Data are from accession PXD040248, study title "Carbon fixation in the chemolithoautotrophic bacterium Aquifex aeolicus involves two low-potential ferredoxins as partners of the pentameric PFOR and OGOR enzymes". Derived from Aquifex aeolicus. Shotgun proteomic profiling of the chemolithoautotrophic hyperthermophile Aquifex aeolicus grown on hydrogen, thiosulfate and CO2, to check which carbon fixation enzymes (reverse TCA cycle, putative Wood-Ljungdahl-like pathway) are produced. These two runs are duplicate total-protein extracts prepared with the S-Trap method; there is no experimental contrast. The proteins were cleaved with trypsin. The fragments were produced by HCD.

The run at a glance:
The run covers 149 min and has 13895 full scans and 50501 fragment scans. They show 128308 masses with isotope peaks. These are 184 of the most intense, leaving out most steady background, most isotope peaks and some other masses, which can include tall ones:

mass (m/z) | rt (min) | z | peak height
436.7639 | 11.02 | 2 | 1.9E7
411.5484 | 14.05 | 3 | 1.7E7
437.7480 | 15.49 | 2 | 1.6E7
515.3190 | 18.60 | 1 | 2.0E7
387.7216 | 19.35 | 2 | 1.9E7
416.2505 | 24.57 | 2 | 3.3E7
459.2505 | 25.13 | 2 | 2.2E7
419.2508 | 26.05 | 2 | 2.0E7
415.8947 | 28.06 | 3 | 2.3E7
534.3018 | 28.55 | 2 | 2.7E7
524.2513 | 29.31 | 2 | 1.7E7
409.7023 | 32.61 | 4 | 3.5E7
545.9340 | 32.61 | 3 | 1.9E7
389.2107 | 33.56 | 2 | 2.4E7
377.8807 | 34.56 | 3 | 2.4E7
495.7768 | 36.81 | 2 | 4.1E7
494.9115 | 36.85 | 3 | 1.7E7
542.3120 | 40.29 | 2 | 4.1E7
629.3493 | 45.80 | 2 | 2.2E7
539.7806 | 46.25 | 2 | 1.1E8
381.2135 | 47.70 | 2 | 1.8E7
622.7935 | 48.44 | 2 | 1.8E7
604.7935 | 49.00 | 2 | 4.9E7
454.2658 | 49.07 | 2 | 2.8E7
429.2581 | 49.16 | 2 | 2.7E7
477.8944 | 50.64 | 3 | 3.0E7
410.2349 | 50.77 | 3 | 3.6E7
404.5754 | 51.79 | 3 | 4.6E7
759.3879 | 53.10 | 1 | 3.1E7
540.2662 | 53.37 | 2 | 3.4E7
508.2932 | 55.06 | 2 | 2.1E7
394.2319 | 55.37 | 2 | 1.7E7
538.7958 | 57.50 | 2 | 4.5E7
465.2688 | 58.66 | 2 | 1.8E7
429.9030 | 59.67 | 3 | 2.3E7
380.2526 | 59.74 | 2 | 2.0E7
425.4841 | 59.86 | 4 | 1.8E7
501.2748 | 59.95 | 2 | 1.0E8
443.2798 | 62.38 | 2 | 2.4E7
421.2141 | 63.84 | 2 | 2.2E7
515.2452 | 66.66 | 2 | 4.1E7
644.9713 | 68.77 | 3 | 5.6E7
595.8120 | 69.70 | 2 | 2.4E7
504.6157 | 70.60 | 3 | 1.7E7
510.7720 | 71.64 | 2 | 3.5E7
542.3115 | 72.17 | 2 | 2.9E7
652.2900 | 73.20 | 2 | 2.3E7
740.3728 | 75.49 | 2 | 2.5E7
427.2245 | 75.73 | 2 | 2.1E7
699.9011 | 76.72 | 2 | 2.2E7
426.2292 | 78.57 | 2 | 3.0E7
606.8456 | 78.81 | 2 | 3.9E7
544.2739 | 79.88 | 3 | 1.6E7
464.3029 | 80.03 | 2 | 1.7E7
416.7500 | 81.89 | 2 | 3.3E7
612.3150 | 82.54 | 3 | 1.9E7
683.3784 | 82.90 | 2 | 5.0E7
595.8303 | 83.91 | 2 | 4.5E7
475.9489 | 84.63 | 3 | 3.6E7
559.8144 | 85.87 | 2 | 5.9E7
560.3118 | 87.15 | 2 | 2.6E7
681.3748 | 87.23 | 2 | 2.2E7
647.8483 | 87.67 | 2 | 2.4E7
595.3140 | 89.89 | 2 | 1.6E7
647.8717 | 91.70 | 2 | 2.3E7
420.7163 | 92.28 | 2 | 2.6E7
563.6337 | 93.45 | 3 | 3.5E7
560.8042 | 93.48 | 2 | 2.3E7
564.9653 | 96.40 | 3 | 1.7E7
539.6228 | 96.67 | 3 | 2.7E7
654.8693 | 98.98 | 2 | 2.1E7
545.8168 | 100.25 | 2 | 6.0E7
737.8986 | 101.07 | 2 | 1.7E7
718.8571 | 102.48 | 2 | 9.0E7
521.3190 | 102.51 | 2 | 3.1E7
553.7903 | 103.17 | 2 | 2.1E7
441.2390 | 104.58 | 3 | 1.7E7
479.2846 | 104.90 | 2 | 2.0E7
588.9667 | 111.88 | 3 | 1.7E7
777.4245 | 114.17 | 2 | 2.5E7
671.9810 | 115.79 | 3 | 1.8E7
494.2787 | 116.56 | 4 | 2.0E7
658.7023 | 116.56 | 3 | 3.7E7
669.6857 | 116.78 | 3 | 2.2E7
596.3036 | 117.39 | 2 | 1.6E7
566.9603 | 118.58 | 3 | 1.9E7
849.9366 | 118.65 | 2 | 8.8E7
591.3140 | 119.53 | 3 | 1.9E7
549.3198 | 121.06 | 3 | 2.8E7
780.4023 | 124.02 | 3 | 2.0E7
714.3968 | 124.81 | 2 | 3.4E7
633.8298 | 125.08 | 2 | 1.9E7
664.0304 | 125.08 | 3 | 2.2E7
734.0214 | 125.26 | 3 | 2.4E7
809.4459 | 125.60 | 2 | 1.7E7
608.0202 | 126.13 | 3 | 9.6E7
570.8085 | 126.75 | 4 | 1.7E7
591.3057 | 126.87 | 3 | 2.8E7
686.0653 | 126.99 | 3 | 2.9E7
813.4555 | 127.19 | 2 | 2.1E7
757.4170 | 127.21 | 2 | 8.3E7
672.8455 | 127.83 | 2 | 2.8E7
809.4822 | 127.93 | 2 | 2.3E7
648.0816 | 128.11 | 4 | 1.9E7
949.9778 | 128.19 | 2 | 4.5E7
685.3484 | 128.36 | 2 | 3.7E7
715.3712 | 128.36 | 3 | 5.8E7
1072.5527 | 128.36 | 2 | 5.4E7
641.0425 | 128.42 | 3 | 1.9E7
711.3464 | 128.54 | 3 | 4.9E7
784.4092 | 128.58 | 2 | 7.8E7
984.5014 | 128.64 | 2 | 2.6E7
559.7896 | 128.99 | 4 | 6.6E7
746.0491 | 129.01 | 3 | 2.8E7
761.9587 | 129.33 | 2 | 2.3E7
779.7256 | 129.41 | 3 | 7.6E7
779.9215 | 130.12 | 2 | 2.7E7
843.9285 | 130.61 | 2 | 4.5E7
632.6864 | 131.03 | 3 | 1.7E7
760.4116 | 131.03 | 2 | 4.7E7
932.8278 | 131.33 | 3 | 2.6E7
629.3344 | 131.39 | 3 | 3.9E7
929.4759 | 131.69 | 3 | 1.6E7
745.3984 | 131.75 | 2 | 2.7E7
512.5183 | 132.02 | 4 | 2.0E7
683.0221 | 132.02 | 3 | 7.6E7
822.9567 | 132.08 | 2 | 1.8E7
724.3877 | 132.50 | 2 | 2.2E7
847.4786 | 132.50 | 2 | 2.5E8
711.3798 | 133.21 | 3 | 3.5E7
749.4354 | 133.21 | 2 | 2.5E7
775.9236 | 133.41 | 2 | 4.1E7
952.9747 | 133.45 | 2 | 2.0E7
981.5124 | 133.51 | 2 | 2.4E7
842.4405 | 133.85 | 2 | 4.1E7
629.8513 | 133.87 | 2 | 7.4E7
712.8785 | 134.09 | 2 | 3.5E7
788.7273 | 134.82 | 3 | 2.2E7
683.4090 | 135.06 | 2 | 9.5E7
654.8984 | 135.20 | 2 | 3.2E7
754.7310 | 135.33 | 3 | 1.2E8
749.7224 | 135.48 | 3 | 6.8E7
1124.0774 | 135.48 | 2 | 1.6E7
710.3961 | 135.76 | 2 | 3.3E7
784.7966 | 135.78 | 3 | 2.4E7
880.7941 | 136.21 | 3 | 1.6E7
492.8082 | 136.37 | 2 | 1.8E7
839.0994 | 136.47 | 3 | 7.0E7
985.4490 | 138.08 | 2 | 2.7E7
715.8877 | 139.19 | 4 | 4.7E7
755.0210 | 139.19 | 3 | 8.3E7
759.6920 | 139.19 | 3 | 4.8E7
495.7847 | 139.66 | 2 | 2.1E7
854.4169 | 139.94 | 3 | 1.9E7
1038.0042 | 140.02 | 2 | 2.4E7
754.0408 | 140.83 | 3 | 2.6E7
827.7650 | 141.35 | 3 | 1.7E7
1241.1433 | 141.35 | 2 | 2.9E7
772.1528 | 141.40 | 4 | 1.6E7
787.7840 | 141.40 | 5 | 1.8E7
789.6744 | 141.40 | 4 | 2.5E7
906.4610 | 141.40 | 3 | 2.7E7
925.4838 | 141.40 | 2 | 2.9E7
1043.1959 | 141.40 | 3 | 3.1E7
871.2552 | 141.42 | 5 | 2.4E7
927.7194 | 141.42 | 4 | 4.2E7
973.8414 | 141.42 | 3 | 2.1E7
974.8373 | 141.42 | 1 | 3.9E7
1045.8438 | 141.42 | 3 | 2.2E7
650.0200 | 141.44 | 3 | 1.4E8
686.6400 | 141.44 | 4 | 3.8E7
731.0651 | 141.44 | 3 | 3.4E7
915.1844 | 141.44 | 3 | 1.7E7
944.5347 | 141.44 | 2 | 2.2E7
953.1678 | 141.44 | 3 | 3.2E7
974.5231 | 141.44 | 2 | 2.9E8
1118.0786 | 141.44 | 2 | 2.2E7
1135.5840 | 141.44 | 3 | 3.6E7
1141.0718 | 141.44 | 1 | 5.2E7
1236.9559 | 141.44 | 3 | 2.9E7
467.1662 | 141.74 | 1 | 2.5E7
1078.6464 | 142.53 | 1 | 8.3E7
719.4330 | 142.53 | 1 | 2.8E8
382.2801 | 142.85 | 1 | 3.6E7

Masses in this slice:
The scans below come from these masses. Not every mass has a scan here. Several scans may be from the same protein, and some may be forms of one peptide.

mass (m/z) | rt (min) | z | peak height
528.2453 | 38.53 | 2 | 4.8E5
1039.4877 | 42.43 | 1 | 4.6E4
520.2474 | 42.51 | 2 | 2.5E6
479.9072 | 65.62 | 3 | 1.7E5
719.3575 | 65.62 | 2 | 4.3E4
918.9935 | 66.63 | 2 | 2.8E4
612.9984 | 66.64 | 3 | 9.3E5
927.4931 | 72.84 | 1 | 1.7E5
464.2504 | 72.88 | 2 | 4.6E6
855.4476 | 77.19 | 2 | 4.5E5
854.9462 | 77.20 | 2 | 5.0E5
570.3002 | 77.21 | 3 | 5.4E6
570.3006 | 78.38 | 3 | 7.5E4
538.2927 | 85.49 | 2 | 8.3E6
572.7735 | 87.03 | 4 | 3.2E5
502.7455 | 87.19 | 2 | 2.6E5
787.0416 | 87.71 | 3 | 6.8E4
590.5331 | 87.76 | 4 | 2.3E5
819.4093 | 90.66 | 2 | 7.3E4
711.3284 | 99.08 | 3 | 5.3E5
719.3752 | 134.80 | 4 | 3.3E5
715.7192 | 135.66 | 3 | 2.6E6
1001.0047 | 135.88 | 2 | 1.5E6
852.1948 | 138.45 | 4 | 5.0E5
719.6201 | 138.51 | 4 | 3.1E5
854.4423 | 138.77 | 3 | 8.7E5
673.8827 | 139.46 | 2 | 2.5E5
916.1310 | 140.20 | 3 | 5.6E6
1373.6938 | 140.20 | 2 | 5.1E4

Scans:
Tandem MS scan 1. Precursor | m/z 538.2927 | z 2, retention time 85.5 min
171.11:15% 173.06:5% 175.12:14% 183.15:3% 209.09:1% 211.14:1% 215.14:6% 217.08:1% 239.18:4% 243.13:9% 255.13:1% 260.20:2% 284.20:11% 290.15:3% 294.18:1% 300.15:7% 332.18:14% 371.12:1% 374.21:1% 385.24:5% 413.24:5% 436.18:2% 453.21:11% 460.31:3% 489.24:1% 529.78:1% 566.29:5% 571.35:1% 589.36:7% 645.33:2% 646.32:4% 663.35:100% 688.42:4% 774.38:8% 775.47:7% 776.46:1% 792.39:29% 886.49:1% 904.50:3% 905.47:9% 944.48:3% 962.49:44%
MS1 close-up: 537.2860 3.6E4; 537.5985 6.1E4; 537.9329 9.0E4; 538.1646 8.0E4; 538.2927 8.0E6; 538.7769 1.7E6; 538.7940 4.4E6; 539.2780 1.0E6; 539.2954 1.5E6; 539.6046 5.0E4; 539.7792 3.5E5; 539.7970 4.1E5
Rank 1: IGIEPIYDR
How sure: firm, 99%
Runners-up: none close
Fragment assignments: 663.35 -> y5, 962.49 -> y8, 792.39 -> y6, 171.11 -> b2, 175.12 -> y1, 332.18 -> y5^2, 284.20 -> b3, 453.21 -> y3, 905.47 -> y7, 243.13 -> internal-IE, 774.38 -> y6-H2O, 300.15 -> internal-GIE, 215.14 -> internal-IE-CO, 566.29 -> y4, 413.24 -> b4, 385.24 -> a4, 646.32 -> y5-NH3, 290.15 -> y2, 183.15 -> internal-PI-CO, 944.48 -> y8-H2O, 436.18 -> y3-NH3, 645.33 -> y5-H2O, 374.21 -> internal-PIY, 211.14 -> internal-PI, 489.24 -> internal-PIYD, 529.78 -> precursor-NH3^2

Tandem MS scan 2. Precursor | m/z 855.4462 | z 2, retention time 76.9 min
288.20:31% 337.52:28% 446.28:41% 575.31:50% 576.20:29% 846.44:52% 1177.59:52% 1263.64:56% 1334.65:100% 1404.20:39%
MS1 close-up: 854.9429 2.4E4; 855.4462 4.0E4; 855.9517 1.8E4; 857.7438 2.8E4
Rank 1: KFVASGGTASLDSAIER via the M+1 peak
How sure: tentative, 60%
Runners-up: something else [tentative, 40%]
Fragment assignments: 1334.65 -> y14, 1263.64 -> y13, 846.44 -> precursor-NH3^2, 575.31 -> y5, 446.28 -> b4

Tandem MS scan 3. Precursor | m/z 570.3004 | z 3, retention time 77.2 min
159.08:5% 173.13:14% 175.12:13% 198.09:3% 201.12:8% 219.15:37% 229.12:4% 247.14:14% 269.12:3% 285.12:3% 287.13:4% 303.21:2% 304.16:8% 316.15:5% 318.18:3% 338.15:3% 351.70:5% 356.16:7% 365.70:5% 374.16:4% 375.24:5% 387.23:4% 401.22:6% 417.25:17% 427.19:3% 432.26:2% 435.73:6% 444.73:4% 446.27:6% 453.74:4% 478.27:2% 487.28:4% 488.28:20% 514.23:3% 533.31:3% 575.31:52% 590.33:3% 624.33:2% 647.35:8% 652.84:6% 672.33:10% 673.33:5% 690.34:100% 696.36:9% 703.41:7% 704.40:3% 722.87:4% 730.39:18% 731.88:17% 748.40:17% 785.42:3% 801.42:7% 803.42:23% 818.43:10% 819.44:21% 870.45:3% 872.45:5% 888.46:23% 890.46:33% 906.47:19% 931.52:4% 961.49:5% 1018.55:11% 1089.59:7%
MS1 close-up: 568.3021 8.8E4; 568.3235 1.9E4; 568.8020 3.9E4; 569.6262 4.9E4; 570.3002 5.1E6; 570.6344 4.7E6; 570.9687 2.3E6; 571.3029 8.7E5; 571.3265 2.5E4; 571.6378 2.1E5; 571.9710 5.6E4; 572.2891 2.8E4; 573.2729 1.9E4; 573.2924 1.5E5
Rank 1: KFVASGGTASLDSAIER
How sure: firm, 99%
Runners-up: none close
Fragment assignments: 690.34 -> y6, 575.31 -> y5, 219.15 -> internal-FV-CO, 890.46 -> y8, 888.46 -> b10-H2O, 803.42 -> y7, 819.44 -> b9, 488.28 -> y4, 906.47 -> b10, 730.39 -> b8-H2O, 417.25 -> y3, 748.40 -> b8, 247.14 -> internal-FV, 173.13 -> internal-SL-CO, 175.12 -> y1, 672.33 -> y6-H2O, 647.35 -> b7, 304.16 -> y2, 201.12 -> internal-SL, 801.42 -> b9-H2O, 446.27 -> b4, 401.22 -> b9-H2O^2, 375.24 -> b3, 872.45 -> y8-H2O, 961.49 -> y9, 365.70 -> b8-H2O^2, 316.15 -> internal-SLD, 159.08 -> internal-AS, 229.12 -> internal-LD, 287.13 -> y2-NH3, 444.73 -> b10-H2O^2, 453.74 -> b10^2, 533.31 -> b5, 590.33 -> b6, 318.18 -> internal-FVA, 785.42 -> y7-H2O

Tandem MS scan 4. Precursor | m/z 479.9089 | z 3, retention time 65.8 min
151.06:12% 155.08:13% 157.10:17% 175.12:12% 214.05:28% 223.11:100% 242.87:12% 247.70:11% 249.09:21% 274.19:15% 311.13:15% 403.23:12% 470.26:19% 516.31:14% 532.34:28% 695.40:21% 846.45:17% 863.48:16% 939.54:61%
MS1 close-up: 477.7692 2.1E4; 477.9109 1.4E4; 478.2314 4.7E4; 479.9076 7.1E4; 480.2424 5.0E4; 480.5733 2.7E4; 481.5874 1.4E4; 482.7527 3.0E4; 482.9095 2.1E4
Rank 1: SYTM[+15.9949]PFYSGIKK
How sure: good, 90%
Runners-up: none close
Fragment assignments: 223.11 -> a2, 939.54 -> y8, 532.34 -> y5, 695.40 -> y6, 249.09 -> internal-TM[+15.9949], 470.26 -> y8^2

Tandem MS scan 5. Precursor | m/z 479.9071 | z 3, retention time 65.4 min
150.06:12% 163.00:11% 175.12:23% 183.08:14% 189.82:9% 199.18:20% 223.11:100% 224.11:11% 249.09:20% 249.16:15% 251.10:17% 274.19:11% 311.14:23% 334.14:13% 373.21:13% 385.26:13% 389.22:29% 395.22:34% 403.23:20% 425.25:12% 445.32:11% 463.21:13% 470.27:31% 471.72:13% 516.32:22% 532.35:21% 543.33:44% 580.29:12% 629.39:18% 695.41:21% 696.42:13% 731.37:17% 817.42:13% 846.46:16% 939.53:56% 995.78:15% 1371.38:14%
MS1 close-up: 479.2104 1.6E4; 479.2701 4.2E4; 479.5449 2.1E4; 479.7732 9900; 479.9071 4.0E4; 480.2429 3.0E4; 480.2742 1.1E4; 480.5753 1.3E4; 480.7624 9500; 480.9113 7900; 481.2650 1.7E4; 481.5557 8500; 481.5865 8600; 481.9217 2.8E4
Same precursor as scan 4 and at about the same time. Shared peaks include scan 4's y5, y6, y8 and y8^2.
Rank 1: SYTM[+15.9949]PFYSGIKK
How sure: good, 90%
Runners-up: none close
Fragment assignments: 223.11 -> a2, 939.53 -> y8, 470.27 -> y8^2, 532.35 -> y5, 695.41 -> y6, 251.10 -> b2, 334.14 -> b3-H2O, 445.32 -> y4

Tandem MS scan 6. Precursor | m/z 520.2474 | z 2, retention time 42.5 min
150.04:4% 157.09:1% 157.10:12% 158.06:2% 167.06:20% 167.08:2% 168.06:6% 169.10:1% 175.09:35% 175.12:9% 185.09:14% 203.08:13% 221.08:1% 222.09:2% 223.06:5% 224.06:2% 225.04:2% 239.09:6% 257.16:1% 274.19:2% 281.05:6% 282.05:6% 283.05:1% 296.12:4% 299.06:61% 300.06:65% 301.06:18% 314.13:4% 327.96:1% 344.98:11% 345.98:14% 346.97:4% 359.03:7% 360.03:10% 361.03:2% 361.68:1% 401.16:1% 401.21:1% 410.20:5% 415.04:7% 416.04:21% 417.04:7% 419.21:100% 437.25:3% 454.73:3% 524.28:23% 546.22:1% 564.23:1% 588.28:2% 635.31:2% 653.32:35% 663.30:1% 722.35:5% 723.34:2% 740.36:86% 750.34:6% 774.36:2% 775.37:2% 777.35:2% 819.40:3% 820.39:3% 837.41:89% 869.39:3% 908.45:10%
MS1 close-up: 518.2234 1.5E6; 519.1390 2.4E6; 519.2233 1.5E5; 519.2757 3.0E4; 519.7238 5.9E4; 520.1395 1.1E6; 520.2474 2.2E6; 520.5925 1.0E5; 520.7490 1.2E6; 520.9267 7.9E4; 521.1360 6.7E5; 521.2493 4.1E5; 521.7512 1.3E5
Rank 1: MAPSESYVR
How sure: firm, 99%
Runners-up: none close
Fragment assignments: 419.21 -> y7^2, 837.41 -> y7, 740.36 -> y6, 175.09 -> a2, 653.32 -> y5, 524.28 -> y4, 185.09 -> internal-PS, 203.08 -> b2, 157.10 -> internal-PS-CO, 908.45 -> y8, 175.12 -> y1, 410.20 -> y7-H2O^2, 722.35 -> y6-H2O, 296.12 -> internal-PSE-H2O, 314.13 -> internal-PSE, 437.25 -> y3, 454.73 -> y8^2, 819.40 -> y7-H2O, 820.39 -> y7-NH3, 635.31 -> y5-H2O, 167.08 -> internal-PS-H2O, 274.19 -> y2, 257.16 -> y2-NH3, 169.10 -> internal-AP, 401.16 -> internal-PSES, 361.68 -> y6-H2O^2, 564.23 -> internal-PSESY, 663.30 -> internal-PSESYV

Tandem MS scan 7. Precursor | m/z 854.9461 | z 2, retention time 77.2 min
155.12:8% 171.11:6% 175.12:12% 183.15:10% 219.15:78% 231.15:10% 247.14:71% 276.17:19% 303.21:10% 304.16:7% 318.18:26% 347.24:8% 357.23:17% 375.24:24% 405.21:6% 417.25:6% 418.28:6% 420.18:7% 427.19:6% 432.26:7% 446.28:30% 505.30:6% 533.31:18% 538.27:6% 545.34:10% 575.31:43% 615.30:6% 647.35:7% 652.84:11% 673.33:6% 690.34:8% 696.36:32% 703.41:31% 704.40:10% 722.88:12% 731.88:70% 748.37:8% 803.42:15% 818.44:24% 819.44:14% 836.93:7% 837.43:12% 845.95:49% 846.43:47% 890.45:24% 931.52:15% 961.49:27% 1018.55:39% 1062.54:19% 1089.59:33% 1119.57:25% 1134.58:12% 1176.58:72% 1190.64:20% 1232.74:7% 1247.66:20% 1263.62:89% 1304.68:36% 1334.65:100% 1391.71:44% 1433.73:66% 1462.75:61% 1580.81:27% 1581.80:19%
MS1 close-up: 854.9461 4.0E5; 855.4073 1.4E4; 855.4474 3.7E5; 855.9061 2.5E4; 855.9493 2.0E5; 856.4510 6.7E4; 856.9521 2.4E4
The same neutral mass as scan 3, at another charge and at about the same time. Recurring here: that scan's y1, y2, y3, y5, y6, y7, y8 and y9.
Rank 1: KFVASGGTASLDSAIER
How sure: fair, 65%
Runners-up: FVASGGTASLDSAIERK [speculative, 30%]
The fragments do not clearly separate these candidates.
Fragment assignments for the leading candidate: 1334.65 -> y14, 1263.62 -> y13, 219.15 -> internal-FV-CO, 1176.58 -> y12, 247.14 -> internal-FV, 1433.73 -> y15, 845.95 -> precursor-H2O^2, 846.43 -> precursor-NH3^2, 575.31 -> y5, 446.28 -> b4, 961.49 -> y9, 1580.81 -> y16, 318.18 -> internal-FVA, 1119.57 -> y11, 890.45 -> y8, 375.24 -> b3, 1062.54 -> y10, 276.17 -> b2, 533.31 -> b5, 357.23 -> b3-H2O, 803.42 -> y7, 819.44 -> b9, 1134.58 -> b12, 175.12 -> y1, 690.34 -> y6, 347.24 -> a3, 647.35 -> b7, 304.16 -> y2, 417.25 -> y3, 405.21 -> internal-FVAS, 171.11 -> internal-VA, 418.28 -> a4

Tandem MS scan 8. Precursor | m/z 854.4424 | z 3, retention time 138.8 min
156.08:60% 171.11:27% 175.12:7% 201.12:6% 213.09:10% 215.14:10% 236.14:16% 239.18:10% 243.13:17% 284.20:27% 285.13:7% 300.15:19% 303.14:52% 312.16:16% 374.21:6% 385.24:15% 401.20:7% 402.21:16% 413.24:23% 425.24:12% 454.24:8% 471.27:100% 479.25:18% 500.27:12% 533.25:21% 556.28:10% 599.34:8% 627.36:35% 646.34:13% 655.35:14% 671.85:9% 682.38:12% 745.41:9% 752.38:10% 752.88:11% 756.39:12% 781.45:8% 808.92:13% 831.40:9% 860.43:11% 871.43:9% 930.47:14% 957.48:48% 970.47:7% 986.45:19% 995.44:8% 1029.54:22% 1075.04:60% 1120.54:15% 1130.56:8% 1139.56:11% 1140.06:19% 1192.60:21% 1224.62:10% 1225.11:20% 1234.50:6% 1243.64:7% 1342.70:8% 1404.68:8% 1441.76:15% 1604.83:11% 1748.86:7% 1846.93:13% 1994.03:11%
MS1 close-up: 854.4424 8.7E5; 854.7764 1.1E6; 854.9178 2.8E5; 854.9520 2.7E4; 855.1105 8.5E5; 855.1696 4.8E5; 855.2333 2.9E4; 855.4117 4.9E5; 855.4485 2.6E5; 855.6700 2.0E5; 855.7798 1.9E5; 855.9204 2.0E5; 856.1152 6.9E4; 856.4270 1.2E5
Relative to scan 1, the neutral mass is about 1485.73 Da heavier. Shared peaks include that scan's b2, b3 and b4. Moved by the same mass, divided by the ion's charge: that scan's y5^2 to 1075.04 (y18^2 here).
Rank 1: IGIEPIYDRGEVVYPDVIMVFH
How sure: firm, 99%
Runners-up: none close
Fragment assignments: 156.08 -> y1, 1075.04 -> y18^2, 303.14 -> y2, 957.48 -> y8, 284.20 -> b3, 171.11 -> b2, 413.24 -> b4, 533.25 -> y4, 1225.11 -> y21^2 iso1, 300.15 -> internal-GIE, 1140.06 -> y19^2 iso1, 479.25 -> y8^2, 243.13 -> internal-IE, 402.21 -> y3, 312.16 -> internal-PDV, 385.24 -> a4, 1441.76 -> b13, 1120.54 -> y9, 655.35 -> internal-PDVIMV, 646.34 -> y5, 425.24 -> internal-PDVI, 1139.56 -> y19^2, 1604.83 -> b14, 752.88 -> y13^2, 860.43 -> y7, 213.09 -> internal-PD, 1224.62 -> y21^2, 215.14 -> internal-IE-CO, 556.28 -> internal-PDVIM, 745.41 -> y6, 671.85 -> b12^2, 1130.56 -> y19-H2O^2, 1342.70 -> b12, 285.13 -> y2-H2O, 1243.64 -> b11

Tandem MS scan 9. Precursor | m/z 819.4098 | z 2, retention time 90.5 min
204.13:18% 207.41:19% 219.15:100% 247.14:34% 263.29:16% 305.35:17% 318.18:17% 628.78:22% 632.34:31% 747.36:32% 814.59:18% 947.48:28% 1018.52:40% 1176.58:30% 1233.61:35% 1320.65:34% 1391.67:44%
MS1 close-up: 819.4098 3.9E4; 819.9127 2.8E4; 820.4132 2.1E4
Rank 1: FVASGGTASLDSAIE[+57.0215]R
How sure: fair, 65%
Runners-up: something else [speculative, 35%]
Fragment assignments: 219.15 -> a2, 1391.67 -> y14, 1018.52 -> y9, 1233.61 -> y12, 1320.65 -> y13, 247.14 -> b2, 747.36 -> y6, 632.34 -> y5, 1176.58 -> y11, 947.48 -> y8, 318.18 -> b3

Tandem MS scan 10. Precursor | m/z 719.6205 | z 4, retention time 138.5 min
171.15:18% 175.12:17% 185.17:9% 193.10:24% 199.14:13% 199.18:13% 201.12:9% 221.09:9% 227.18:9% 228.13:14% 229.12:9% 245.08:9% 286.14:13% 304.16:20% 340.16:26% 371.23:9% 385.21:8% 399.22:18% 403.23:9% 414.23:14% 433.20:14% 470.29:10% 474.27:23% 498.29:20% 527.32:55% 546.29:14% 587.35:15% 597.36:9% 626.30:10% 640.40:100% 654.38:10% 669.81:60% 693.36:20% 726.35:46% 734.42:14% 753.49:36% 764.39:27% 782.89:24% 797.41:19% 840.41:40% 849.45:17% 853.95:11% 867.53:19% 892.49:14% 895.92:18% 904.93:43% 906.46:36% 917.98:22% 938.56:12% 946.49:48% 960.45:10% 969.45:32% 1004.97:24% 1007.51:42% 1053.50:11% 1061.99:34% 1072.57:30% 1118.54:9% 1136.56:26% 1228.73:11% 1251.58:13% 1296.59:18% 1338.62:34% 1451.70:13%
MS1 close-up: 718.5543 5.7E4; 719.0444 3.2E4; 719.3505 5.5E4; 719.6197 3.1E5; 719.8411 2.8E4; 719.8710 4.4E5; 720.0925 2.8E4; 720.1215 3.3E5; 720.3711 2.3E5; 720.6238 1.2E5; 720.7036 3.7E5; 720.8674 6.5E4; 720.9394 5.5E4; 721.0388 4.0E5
Rank 1: KN[+0.9840]GLIIINAEEDLLSDEDKAFLEER
How sure: good, 95%
Runners-up: none close
Fragment assignments: 640.40 -> b6, 669.81 -> y11^2, 527.32 -> b5, 726.35 -> y12^2, 904.93 -> y15^2, 1007.51 -> y8, 840.41 -> y14^2, 753.49 -> b7, 1338.62 -> y11, 1061.99 -> y18^2, 969.45 -> y16^2, 764.39 -> y6, 1136.56 -> y9, 1004.97 -> y17^2, 782.89 -> y13^2, 304.16 -> y2, 693.36 -> y5, 867.53 -> b8, 895.92 -> y15-H2O^2, 399.22 -> internal-N[+0.9840]GLI, 175.12 -> y1, 546.29 -> y4, 892.49 -> y7, 228.13 -> internal-IN, 433.20 -> y3, 414.23 -> b4, 199.18 -> internal-LI-CO, 1251.58 -> y10, 1451.70 -> y12, 286.14 -> internal-N[+0.9840]GL, 938.56 -> b9, 626.30 -> y10^2, 960.45 -> y16-H2O^2, 245.08 -> internal-ED, 1118.54 -> y19^2, 201.12 -> internal-LS, 227.18 -> internal-LI, 229.12 -> internal-DL

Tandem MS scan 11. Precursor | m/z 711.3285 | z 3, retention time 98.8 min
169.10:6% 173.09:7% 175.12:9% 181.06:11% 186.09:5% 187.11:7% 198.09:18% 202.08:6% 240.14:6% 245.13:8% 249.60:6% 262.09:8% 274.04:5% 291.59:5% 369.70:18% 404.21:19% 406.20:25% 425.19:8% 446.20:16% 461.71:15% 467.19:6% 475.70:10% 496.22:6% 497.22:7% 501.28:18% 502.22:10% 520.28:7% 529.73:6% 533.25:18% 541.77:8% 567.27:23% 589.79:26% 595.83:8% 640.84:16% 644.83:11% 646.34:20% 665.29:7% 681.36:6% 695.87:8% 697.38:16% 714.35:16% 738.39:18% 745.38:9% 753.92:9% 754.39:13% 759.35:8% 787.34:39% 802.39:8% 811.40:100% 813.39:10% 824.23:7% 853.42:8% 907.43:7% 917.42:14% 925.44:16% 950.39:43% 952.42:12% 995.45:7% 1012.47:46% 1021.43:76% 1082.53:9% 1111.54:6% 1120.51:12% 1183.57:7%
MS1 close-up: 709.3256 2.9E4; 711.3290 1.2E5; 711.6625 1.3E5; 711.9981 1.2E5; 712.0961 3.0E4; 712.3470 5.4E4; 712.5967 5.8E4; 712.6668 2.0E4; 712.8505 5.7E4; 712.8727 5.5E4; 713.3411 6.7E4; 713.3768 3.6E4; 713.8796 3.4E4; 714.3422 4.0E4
Rank 1: TAADHAGYYAVSNPFYGAEK
How sure: firm, 99%
Runners-up: none close
Fragment assignments: 811.40 -> y7, 1021.43 -> b10, 1012.47 -> y9, 950.39 -> b9, 787.34 -> b8, 406.20 -> y7^2, 567.27 -> y5, 404.21 -> y4, 925.44 -> y8, 714.35 -> y6, 1120.51 -> b11, 502.22 -> b10-H2O^2, 475.70 -> b9^2, 245.13 -> internal-PF, 995.45 -> y9-NH3, 907.43 -> y8-H2O, 187.11 -> internal-VS, 173.09 -> b2, 169.10 -> internal-VS-H2O, 1111.54 -> y10, 496.22 -> b5, 202.08 -> internal-SN

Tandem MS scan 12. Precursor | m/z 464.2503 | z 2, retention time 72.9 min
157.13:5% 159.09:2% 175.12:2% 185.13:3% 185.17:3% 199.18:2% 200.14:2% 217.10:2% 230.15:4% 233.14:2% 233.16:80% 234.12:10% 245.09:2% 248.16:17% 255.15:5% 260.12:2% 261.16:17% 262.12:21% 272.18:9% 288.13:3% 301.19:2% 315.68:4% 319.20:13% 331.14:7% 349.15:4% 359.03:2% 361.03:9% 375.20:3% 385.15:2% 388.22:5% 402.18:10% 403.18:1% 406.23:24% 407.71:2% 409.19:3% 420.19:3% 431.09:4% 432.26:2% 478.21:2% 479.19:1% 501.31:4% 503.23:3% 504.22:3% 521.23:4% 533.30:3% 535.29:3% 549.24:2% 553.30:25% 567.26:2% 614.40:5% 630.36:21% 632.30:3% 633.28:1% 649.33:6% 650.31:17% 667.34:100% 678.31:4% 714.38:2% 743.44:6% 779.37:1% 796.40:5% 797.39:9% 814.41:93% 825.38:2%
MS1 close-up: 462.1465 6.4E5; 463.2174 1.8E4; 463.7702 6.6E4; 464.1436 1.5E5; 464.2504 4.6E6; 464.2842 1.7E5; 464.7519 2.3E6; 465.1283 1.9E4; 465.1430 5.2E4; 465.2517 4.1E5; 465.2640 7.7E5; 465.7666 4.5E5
Rank 1: IFNFSATK
How sure: firm, 99%
Runners-up: none close
Fragment assignments: 667.34 -> y6, 814.41 -> y7, 233.16 -> a2, 553.30 -> y5, 406.23 -> y4, 262.12 -> internal-FN, 261.16 -> b2, 650.31 -> y6-NH3, 248.16 -> y2, 319.20 -> y3, 234.12 -> internal-FN-CO, 797.39 -> y7-NH3, 331.14 -> internal-NFS-H2O, 649.33 -> y6-H2O, 796.40 -> y7-H2O, 388.22 -> y4-H2O, 230.15 -> y2-H2O, 349.15 -> internal-NFS, 375.20 -> b3, 535.29 -> y5-H2O, 409.19 -> internal-FNF, 420.19 -> internal-NFSA, 260.12 -> internal-SAT, 407.71 -> y7^2, 301.19 -> y3-H2O

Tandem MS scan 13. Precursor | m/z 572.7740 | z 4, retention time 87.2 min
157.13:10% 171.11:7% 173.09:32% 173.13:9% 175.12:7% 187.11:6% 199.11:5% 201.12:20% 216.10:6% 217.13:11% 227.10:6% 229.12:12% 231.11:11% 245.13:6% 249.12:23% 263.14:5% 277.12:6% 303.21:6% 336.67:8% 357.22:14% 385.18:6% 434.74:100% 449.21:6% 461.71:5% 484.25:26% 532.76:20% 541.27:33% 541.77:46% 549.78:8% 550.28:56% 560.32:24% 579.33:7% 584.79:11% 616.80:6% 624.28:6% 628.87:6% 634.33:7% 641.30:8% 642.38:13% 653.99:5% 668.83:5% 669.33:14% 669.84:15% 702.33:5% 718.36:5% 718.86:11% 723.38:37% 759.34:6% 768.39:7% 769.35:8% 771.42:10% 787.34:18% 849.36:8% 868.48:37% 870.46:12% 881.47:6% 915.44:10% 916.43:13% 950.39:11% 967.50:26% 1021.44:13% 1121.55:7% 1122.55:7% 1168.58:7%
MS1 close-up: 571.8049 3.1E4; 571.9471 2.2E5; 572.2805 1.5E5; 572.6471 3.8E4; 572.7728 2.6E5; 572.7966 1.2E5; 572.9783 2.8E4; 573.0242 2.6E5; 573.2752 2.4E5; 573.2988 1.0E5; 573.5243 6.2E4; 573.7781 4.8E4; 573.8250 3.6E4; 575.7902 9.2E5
Relative to scan 11, this peptide measures about 156.10 Da heavier. Shared peaks include that scan's b2, b8, b9 and b10. Shifted by that mass, divided by the ion's charge: scan 11's y4 to 560.32 (y5 here), y5 to 723.38 (y6 here), y7 to 967.50 (y8 here), y7^2 to 484.25 (y8^2 here), y9 to 1168.58 (y10 here).
Rank 1: TAADHAGYYAVSNPFYGAEKR
How sure: firm, 99%
Runners-up: none close
Fragment assignments: 723.38 -> y6, 541.27 -> y9^2, 173.09 -> b2, 484.25 -> y8^2, 967.50 -> y8, 560.32 -> y5, 532.76 -> y9-NH3^2, 787.34 -> b8, 1021.44 -> b10, 584.79 -> y10^2, 950.39 -> b9, 634.33 -> y11^2, 1168.58 -> y10, 175.12 -> y1, 303.21 -> y2, 759.34 -> a8, 624.28 -> b7

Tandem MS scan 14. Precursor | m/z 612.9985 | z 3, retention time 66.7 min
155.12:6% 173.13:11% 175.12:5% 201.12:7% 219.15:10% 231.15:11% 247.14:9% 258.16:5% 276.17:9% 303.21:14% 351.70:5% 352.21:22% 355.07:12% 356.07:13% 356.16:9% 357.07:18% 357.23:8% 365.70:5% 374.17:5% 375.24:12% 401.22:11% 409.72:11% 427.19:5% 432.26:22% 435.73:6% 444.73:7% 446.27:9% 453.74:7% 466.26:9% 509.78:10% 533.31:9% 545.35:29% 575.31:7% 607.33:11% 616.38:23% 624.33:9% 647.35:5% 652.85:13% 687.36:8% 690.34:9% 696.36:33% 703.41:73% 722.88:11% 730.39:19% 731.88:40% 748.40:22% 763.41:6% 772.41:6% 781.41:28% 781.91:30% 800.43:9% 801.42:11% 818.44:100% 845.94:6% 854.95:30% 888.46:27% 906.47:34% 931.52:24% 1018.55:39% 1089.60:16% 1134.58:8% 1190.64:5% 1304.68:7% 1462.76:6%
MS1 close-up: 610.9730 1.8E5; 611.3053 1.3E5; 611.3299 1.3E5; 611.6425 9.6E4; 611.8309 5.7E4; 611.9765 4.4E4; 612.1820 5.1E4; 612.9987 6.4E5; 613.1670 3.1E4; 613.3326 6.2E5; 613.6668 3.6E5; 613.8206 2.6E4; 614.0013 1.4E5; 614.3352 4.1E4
Against scan 3, this peptide measures about 128.09 Da heavier. Recurring here: scan 3's b3, b4, b5, b7, b8, b10 and b10^2. Moved by the same mass: scan 3's y1 to 303.21 (y2 here), y2 to 432.26 (y3 here), y3 to 545.35 (y4 here), y4 to 616.38 (y5 here), y5 to 703.41 (y6 here).
Rank 1: KFVASGGTASLDSAIERK
How sure: firm, 99%
Runners-up: none close
Fragment assignments: 818.44 -> y7, 703.41 -> y6, 731.88 -> y15^2, 1018.55 -> y9, 906.47 -> b10, 696.36 -> y14^2, 781.91 -> y16^2 iso1, 854.95 -> y17^2, 545.35 -> y4, 781.41 -> y16^2, 888.46 -> b10-H2O, 931.52 -> y8, 616.38 -> y5, 352.21 -> y6^2, 432.26 -> y3, 748.40 -> b8, 730.39 -> b8-H2O, 1089.60 -> y10, 303.21 -> y2, 652.85 -> y13^2, 375.24 -> b3, 409.72 -> y7^2, 173.13 -> internal-SL-CO, 401.22 -> b9-H2O^2, 801.42 -> b9-H2O, 607.33 -> precursor-NH3^3, 722.88 -> y15-H2O^2, 219.15 -> internal-FV-CO, 509.78 -> y9^2, 533.31 -> b5, 624.33 -> y12^2, 466.26 -> y8^2, 800.43 -> y7-H2O, 446.27 -> b4, 276.17 -> b2, 247.14 -> internal-FV, 1134.58 -> b12, 687.36 -> y14-H2O^2, 357.23 -> b3-H2O, 453.74 -> b10^2, 444.73 -> b10-H2O^2, 201.12 -> internal-SL, 1304.68 -> y13, 772.41 -> y16-H2O^2, 1462.76 -> y15, 845.94 -> b17^2, 647.35 -> b7, 365.70 -> b8-H2O^2, 1190.64 -> y11, 258.16 -> b2-H2O

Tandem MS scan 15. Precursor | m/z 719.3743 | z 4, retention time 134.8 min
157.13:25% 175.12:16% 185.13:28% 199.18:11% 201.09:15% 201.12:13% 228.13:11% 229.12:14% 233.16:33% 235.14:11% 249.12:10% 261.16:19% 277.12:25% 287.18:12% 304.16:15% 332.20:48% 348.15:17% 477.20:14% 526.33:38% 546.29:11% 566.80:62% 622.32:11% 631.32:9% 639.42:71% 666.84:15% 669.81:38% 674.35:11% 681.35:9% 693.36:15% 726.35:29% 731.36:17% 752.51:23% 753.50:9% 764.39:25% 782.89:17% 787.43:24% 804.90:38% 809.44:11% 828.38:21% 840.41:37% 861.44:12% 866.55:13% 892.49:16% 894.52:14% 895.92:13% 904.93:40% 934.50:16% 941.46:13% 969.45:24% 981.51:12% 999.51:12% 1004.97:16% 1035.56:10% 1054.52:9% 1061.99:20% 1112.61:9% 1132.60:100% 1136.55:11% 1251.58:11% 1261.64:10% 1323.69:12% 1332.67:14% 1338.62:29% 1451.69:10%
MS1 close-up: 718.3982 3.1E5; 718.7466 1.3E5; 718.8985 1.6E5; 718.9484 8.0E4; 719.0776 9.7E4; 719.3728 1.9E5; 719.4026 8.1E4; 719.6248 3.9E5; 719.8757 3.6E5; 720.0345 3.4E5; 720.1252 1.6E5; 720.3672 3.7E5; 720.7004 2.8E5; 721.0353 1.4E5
Against scan 10, the neutral mass is about 0.98 Da lighter. Shared peaks include that scan's y12, y12^2, y13^2, y14^2, y15^2, y16^2, y17^2 and y18^2. Moved by the same mass: scan 10's b5 to 526.33, b6 to 639.42, b7 to 752.51, b8 to 866.55.
Rank 1: KNGLIIINAEEDLLSDEDKAFLEER
How sure: firm, 99%
Runners-up: none close
Fragment assignments: 639.42 -> b6, 332.20 -> internal-AFL, 904.93 -> y15^2, 526.33 -> b5, 669.81 -> y11^2, 840.41 -> y14^2, 233.16 -> internal-FL-CO, 726.35 -> y12^2, 1338.62 -> y11, 764.39 -> y6, 969.45 -> y16^2, 752.51 -> b7, 1061.99 -> y18^2, 261.16 -> internal-FL, 782.89 -> y13^2, 175.12 -> y1, 1004.97 -> y17^2, 892.49 -> y7, 693.36 -> y5, 201.09 -> internal-AE, 304.16 -> y2, 229.12 -> internal-DL, 201.12 -> internal-LS, 866.55 -> b8, 895.92 -> y15-H2O^2, 1251.58 -> y10, 546.29 -> y4, 1136.55 -> y9, 228.13 -> internal-IN, 1451.69 -> y12

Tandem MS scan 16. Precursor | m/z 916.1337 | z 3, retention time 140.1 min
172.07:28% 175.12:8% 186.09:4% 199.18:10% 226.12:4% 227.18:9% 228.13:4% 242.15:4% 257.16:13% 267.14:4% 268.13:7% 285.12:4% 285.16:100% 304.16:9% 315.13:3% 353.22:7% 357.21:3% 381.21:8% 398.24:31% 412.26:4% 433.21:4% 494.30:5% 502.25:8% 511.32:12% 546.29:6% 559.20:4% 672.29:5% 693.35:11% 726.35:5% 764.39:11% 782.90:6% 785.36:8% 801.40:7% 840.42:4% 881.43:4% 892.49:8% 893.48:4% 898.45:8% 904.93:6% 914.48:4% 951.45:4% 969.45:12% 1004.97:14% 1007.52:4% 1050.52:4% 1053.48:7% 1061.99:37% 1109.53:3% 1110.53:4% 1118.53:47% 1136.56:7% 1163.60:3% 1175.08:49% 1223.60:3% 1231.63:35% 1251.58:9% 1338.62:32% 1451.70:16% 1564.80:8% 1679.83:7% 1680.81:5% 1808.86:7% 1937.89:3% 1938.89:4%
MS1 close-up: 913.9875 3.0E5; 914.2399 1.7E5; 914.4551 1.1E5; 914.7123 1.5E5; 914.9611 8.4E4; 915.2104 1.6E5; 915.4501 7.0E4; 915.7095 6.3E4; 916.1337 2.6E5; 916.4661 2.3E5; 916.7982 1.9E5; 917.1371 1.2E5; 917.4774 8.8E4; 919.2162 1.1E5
Against scan 15, this peptide measures about 128.09 Da lighter. Recurring here: scan 15's y11, y12, y12^2, y13^2, y15^2, y16^2, y17^2 and y18^2. Moved by the same mass: that scan's b5 to 398.24 (b4 here), b6 to 511.32 (b5 here).
Rank 1: NGLIIINAEEDLLSDEDKAFLEER
How sure: firm, 99%
Runners-up: none close
Fragment assignments: 285.16 -> b3, 1175.08 -> y20^2, 1118.53 -> y19^2, 1061.99 -> y18^2, 1231.63 -> y21^2, 1338.62 -> y11, 398.24 -> b4, 172.07 -> b2, 1451.70 -> y12, 1004.97 -> y17^2, 257.16 -> a3, 969.45 -> y16^2, 511.32 -> b5, 693.35 -> y5, 764.39 -> y6, 199.18 -> internal-LI-CO, 227.18 -> internal-LI, 304.16 -> y2, 1251.58 -> y10, 892.49 -> y7, 1564.80 -> y13, 381.21 -> b4-NH3, 175.12 -> y1, 268.13 -> b3-NH3, 1808.86 -> y15, 1136.56 -> y9, 1679.83 -> y14, 1053.48 -> y18-NH3^2, 904.93 -> y15^2, 782.90 -> y13^2, 546.29 -> y4, 494.30 -> b5-NH3, 726.35 -> y12^2, 433.21 -> y3, 1938.89 -> y16 iso1, 1007.52 -> y8, 267.14 -> b3-H2O, 228.13 -> internal-IN, 186.09 -> internal-NA, 412.26 -> internal-IINA, 315.13 -> internal-NAE, 1937.89 -> y16, 1109.53 -> y19-H2O^2

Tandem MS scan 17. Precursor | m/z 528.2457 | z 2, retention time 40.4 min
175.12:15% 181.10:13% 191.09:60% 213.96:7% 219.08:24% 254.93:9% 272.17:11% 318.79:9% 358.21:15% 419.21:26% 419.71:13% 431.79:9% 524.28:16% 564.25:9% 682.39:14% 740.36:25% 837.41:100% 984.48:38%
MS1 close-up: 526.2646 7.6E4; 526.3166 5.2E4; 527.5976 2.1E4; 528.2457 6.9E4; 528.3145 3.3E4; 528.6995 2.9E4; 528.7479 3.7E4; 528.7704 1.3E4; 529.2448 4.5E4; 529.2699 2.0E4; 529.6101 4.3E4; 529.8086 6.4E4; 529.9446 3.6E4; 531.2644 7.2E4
Relative to scan 6, this peptide measures about 16.00 Da heavier. Recurring here: that scan's y1, y6, y7 and y7^2. Shifted by that mass: scan 6's b2 to 219.08.
Rank 1: M[+15.9949]APSESYVR
How sure: firm, 99%
Runners-up: none close
Fragment assignments: 837.41 -> y7, 191.09 -> a2, 419.21 -> y7^2, 740.36 -> y6, 219.08 -> b2, 175.12 -> y1

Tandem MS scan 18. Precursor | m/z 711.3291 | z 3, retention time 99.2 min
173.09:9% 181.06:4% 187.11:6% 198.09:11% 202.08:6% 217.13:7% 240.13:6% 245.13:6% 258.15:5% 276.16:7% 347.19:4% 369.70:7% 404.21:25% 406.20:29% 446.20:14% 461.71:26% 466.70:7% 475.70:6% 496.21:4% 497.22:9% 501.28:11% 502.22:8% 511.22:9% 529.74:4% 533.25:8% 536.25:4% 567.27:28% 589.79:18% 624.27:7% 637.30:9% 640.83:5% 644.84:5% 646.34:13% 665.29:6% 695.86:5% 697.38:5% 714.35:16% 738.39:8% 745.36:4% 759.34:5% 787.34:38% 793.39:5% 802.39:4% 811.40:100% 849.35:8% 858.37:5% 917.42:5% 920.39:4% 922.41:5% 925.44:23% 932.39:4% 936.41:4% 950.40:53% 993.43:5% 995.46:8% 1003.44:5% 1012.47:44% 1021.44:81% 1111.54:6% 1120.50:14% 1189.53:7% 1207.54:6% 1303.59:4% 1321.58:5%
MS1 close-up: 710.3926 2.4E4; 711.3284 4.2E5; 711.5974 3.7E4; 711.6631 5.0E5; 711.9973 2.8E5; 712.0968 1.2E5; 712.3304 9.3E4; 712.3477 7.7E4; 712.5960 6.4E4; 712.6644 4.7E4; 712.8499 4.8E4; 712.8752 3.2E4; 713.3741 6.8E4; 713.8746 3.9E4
The same precursor as scan 11 and at about the same time. Shared peaks include that scan's y4, y5, y6, y7, y7^2, y8, y9 and y10.
Rank 1: TAADHAGYYAVSNPFYGAEK
How sure: firm, 99%
Runners-up: none close
Fragment assignments: 811.40 -> y7, 1021.44 -> b10, 950.40 -> b9, 1012.47 -> y9, 787.34 -> b8, 406.20 -> y7^2, 567.27 -> y5, 404.21 -> y4, 925.44 -> y8, 714.35 -> y6, 446.20 -> internal-SNPF, 1120.50 -> b11, 511.22 -> b10^2, 173.09 -> b2, 502.22 -> b10-H2O^2, 217.13 -> internal-PF-CO, 624.27 -> b7, 1189.53 -> b12-H2O, 276.16 -> y2, 466.70 -> b9-H2O^2, 202.08 -> internal-SN, 187.11 -> internal-VS, 245.13 -> internal-PF, 1207.54 -> b12, 665.29 -> internal-PFYGAE, 1111.54 -> y10, 475.70 -> b9^2, 759.34 -> a8, 922.41 -> a9, 993.43 -> b19^2, 258.15 -> y2-H2O, 793.39 -> y7-H2O, 1321.58 -> b13, 1003.44 -> b10-H2O, 936.41 -> y17-NH3^2, 920.39 -> b18-NH3^2, 536.25 -> internal-PFYGA, 932.39 -> b9-H2O, 496.21 -> b5, 347.19 -> y3

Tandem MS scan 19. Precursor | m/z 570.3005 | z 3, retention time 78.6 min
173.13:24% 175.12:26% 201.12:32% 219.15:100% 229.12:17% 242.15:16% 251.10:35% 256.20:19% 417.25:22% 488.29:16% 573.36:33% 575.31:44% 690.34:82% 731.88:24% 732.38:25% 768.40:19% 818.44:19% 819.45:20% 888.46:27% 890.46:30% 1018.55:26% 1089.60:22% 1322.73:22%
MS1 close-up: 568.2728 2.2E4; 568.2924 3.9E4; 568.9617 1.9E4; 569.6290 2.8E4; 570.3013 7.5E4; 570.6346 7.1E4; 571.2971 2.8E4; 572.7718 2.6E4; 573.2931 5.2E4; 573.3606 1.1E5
Same precursor as scan 3. Recurring here: that scan's y1, y3, y4, y5, y6 and y8.
Rank 1: KFVASGGTASLDSAIER
How sure: good, 90%
Runners-up: none close
Fragment assignments: 690.34 -> y6, 575.31 -> y5, 890.46 -> y8, 888.46 -> b10-H2O, 175.12 -> y1, 417.25 -> y3, 488.29 -> y4

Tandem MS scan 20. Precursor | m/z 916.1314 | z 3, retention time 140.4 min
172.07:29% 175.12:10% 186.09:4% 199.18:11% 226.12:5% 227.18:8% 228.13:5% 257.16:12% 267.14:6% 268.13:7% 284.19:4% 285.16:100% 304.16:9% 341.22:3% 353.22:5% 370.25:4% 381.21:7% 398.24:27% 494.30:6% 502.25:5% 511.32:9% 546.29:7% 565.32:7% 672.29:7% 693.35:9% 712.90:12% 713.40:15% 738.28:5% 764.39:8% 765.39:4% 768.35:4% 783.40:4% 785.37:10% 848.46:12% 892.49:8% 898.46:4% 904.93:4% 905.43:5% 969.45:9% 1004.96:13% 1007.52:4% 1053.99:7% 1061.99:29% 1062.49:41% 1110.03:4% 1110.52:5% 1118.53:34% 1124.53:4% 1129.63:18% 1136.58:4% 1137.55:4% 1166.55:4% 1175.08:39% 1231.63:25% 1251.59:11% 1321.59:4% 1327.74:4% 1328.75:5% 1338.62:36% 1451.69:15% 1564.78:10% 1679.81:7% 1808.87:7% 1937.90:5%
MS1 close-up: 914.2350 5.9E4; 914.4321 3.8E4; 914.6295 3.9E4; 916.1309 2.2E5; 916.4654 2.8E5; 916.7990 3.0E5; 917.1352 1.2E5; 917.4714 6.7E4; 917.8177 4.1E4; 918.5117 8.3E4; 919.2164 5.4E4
The same precursor as scan 16 and at about the same time. The peaks in common include that scan's y15^2, y16, y16^2, y17^2, y18^2, y19^2, y20^2 and y21^2.
Rank 1: NGLIIINAEEDLLSDEDKAFLEER
How sure: firm, 99%
Runners-up: none close
Fragment assignments: 285.16 -> b3, 1062.49 -> y18^2 iso1, 1175.08 -> y20^2, 1338.62 -> y11, 1118.53 -> y19^2, 172.07 -> b2, 1061.99 -> y18^2, 398.24 -> b4, 1231.63 -> y21^2, 1451.69 -> y12, 1004.96 -> y17^2, 257.16 -> a3, 1251.59 -> y10, 199.18 -> internal-LI-CO, 175.12 -> y1, 1564.78 -> y13, 304.16 -> y2, 693.35 -> y5, 969.45 -> y16^2, 511.32 -> b5, 764.39 -> y6, 892.49 -> y7, 227.18 -> internal-LI, 268.13 -> b3-NH3, 1679.81 -> y14, 1808.87 -> y15, 381.21 -> b4-NH3, 546.29 -> y4, 494.30 -> b5-NH3, 267.14 -> b3-H2O, 905.43 -> y15^2 iso1, 228.13 -> internal-IN, 1937.90 -> y16, 1007.52 -> y8, 284.19 -> internal-GLI, 370.25 -> a4, 1110.03 -> y19-NH3^2, 1166.55 -> y20-NH3^2, 904.93 -> y15^2, 186.09 -> internal-NA, 1321.59 -> y11-NH3, 341.22 -> internal-IIN

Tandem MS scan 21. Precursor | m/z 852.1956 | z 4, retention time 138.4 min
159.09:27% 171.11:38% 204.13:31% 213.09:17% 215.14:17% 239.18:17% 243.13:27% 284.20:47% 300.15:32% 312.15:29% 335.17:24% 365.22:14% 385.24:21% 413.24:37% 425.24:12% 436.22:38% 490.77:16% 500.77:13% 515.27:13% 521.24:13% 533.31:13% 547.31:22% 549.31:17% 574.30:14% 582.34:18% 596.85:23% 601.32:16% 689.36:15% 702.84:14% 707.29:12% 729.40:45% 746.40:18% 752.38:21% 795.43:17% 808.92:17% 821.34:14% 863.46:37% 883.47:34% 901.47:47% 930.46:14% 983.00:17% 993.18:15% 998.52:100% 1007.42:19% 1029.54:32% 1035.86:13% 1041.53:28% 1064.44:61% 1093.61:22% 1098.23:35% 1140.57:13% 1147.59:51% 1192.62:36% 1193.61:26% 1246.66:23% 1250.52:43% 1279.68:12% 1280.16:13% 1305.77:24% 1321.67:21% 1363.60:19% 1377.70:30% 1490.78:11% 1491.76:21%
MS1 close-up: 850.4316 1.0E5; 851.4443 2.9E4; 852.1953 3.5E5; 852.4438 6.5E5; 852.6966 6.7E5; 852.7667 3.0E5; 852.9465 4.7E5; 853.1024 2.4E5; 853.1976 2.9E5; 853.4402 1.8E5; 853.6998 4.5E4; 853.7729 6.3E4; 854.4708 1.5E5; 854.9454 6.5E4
Relative to scan 8, this peptide measures about 844.45 Da heavier. The peaks in common include scan 8's b2, b3 and b4. Moved by the same mass: scan 8's y2 to 1147.59 (y10 here), y3 to 1246.66 (y11 here), y4 to 1377.70 (y12 here), y5 to 1490.78 (y13 here).
Rank 1: IGIEPIYDRGEVVYPDVIMVFHSQVITMGK
How sure: firm, 99%
Runners-up: none close
Fragment assignments: 998.52 -> y26^3, 1147.59 -> y10, 284.20 -> b3, 901.47 -> b8, 436.22 -> y4, 171.11 -> b2, 863.46 -> y8, 413.24 -> b4, 1098.23 -> y29^3, 300.15 -> internal-GIE, 204.13 -> y2, 1377.70 -> y12, 312.15 -> internal-PDV, 1041.53 -> y27^3, 243.13 -> internal-IE, 335.17 -> y3, 1246.66 -> y11, 385.24 -> a4, 215.14 -> internal-IT, 213.09 -> internal-PD, 795.43 -> y14^2, 983.00 -> y17^2, 549.31 -> y5, 601.32 -> y16^3, 689.36 -> y12^2, 574.30 -> y10^2, 500.77 -> y9^2, 425.24 -> internal-PDVI, 1490.78 -> y13

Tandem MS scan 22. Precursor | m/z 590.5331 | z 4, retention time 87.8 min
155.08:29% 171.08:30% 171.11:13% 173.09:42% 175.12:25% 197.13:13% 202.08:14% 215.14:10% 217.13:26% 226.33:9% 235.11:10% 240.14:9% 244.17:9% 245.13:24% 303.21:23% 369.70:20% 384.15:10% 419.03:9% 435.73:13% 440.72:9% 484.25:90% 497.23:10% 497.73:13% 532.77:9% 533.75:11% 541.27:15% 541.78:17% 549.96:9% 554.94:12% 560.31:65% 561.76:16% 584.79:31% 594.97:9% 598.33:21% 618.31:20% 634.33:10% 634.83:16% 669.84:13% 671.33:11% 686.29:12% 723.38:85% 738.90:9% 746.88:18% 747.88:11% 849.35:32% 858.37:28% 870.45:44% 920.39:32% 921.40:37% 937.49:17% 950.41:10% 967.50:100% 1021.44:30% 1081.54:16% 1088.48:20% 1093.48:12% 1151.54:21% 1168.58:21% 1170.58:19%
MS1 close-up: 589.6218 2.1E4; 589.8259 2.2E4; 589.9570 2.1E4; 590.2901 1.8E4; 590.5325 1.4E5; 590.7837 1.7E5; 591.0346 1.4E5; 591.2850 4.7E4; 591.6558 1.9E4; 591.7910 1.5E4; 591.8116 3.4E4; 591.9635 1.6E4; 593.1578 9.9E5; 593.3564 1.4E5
Against scan 13, this peptide measures about 71.04 Da heavier. Recurring here: that scan's y5, y6, y8, y8^2, y9^2, y10, y10^2 and y11^2. Shifted by that mass: that scan's b8 to 858.37 (b9 here), b9 to 1021.44 (b10 here).
Rank 1: ATAADHAGYYAVSNPFYGAEKR
How sure: firm, 99%
Runners-up: none close
Fragment assignments: 967.50 -> y8, 484.25 -> y8^2, 723.38 -> y6, 560.31 -> y5, 870.45 -> y7, 173.09 -> b2, 920.39 -> b18-NH3^2, 584.79 -> y10^2, 1021.44 -> b10, 155.08 -> b2-H2O, 858.37 -> b9, 217.13 -> internal-PF-CO, 175.12 -> y1, 245.13 -> internal-PF, 303.21 -> y2, 1168.58 -> y10, 1151.54 -> y10-NH3, 541.78 -> y9^2 iso1, 1081.54 -> y9, 541.27 -> y9^2, 202.08 -> internal-SN, 435.73 -> y7^2, 171.11 -> internal-AV, 669.84 -> y12^2, 634.33 -> y11^2, 235.11 -> internal-YA, 384.15 -> internal-GYY, 532.77 -> y9-NH3^2

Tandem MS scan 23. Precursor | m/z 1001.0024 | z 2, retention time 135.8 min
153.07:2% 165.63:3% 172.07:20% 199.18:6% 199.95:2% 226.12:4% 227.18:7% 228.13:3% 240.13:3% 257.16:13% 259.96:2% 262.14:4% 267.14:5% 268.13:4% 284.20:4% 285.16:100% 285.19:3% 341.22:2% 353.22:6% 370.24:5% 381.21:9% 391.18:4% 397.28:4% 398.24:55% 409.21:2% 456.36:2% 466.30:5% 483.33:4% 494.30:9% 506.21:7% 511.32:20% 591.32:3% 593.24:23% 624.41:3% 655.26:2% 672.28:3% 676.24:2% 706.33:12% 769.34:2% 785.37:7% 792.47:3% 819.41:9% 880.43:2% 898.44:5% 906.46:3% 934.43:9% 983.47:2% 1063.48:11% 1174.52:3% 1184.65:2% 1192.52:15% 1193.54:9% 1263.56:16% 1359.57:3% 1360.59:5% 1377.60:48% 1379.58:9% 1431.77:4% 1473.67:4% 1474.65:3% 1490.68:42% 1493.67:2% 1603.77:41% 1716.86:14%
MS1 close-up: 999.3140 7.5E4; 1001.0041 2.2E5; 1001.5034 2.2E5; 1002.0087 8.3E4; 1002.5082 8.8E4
Compared with scan 20, the neutral mass is about 745.38 Da lighter. Recurring here: that scan's b2, b3, b4 and b5. Shifted by that mass: scan 20's y8 to 262.14 (y2 here), y10 to 506.21 (y4 here), y11 to 593.24 (y5 here), y12 to 706.33 (y6 here), y13 to 819.41 (y7 here).
Rank 1: NGLIIINAEEDLLSDEDK
How sure: firm, 99%
Runners-up: none close
Fragment assignments: 285.16 -> b3, 398.24 -> b4, 1377.60 -> y12, 1490.68 -> y13, 1603.77 -> y14, 593.24 -> y5, 172.07 -> b2, 511.32 -> b5, 1263.56 -> y11, 1192.52 -> y10, 1716.86 -> y15, 257.16 -> a3, 706.33 -> y6, 1063.48 -> y9, 494.30 -> b5-NH3, 819.41 -> y7, 934.43 -> y8, 381.21 -> b4-NH3, 227.18 -> internal-LI, 506.21 -> y4, 199.18 -> internal-LI-CO, 267.14 -> b3-H2O, 370.24 -> a4, 262.14 -> y2, 483.33 -> a5, 268.13 -> b3-NH3, 391.18 -> y3, 284.20 -> internal-GLI, 397.28 -> internal-GLII, 1473.67 -> y13-NH3, 906.46 -> y16-H2O^2, 624.41 -> b6, 228.13 -> internal-IN, 792.47 -> b8-NH3, 341.22 -> internal-IIN

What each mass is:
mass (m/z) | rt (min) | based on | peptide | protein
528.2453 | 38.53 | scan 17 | M[+15.9949]APSESYVR | forG1
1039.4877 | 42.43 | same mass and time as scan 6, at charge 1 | MAPSESYVR | forG1
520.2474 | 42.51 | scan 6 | MAPSESYVR | forG1
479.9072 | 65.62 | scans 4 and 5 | SYTM[+15.9949]PFYSGIKK | forG1
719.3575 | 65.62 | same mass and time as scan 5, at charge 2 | SYTM[+15.9949]PFYSGIKK | forG1
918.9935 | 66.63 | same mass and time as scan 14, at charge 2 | KFVASGGTASLDSAIERK | forG1
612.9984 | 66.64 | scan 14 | KFVASGGTASLDSAIERK | forG1
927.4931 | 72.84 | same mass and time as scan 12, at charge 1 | IFNFSATK | forG1
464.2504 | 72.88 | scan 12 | IFNFSATK | forG1
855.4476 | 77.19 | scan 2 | KFVASGGTASLDSAIER via the M+1 peak (uncertain) | forG1, if the peptide is right
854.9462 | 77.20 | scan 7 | KFVASGGTASLDSAIER (uncertain) | forG1, if the peptide is right
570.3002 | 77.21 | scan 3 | KFVASGGTASLDSAIER | forG1
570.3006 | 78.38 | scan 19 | KFVASGGTASLDSAIER | forG1
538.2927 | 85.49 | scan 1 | IGIEPIYDR | forG1
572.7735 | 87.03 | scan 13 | TAADHAGYYAVSNPFYGAEKR | forG1
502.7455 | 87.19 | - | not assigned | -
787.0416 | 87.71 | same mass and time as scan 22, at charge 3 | ATAADHAGYYAVSNPFYGAEKR | forG1
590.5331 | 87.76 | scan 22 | ATAADHAGYYAVSNPFYGAEKR | forG1
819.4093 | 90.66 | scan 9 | FVASGGTASLDSAIE[+57.0215]R (uncertain) | forG1, if the peptide is right
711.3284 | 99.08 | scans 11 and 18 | TAADHAGYYAVSNPFYGAEK | forG1
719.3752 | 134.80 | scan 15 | KNGLIIINAEEDLLSDEDKAFLEER | forG1
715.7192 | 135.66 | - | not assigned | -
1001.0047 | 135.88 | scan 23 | NGLIIINAEEDLLSDEDK | forG1
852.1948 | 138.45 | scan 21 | IGIEPIYDRGEVVYPDVIMVFHSQVITMGK | forG1
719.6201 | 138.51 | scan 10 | KN[+0.9840]GLIIINAEEDLLSDEDKAFLEER | forG1
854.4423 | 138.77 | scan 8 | IGIEPIYDRGEVVYPDVIMVFH | forG1
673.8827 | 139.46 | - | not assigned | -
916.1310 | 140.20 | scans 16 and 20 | NGLIIINAEEDLLSDEDKAFLEER | forG1
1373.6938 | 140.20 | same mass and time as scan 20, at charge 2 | NGLIIINAEEDLLSDEDKAFLEER | forG1

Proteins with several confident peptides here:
- Scans 1, 3, 4, 5, 6, 8, 10, 11, 12, 13, 14, 15, 16, 17, 18, 19, 20, 21, 22 and 23: 14 peptides of Ferredoxin oxidoreductase gamma subunit (forG1, O67256). These scans cover residues 29-125, 129-136 and 179-196 of its 241 residues. Scans 2, 7 and 9 may belong here too.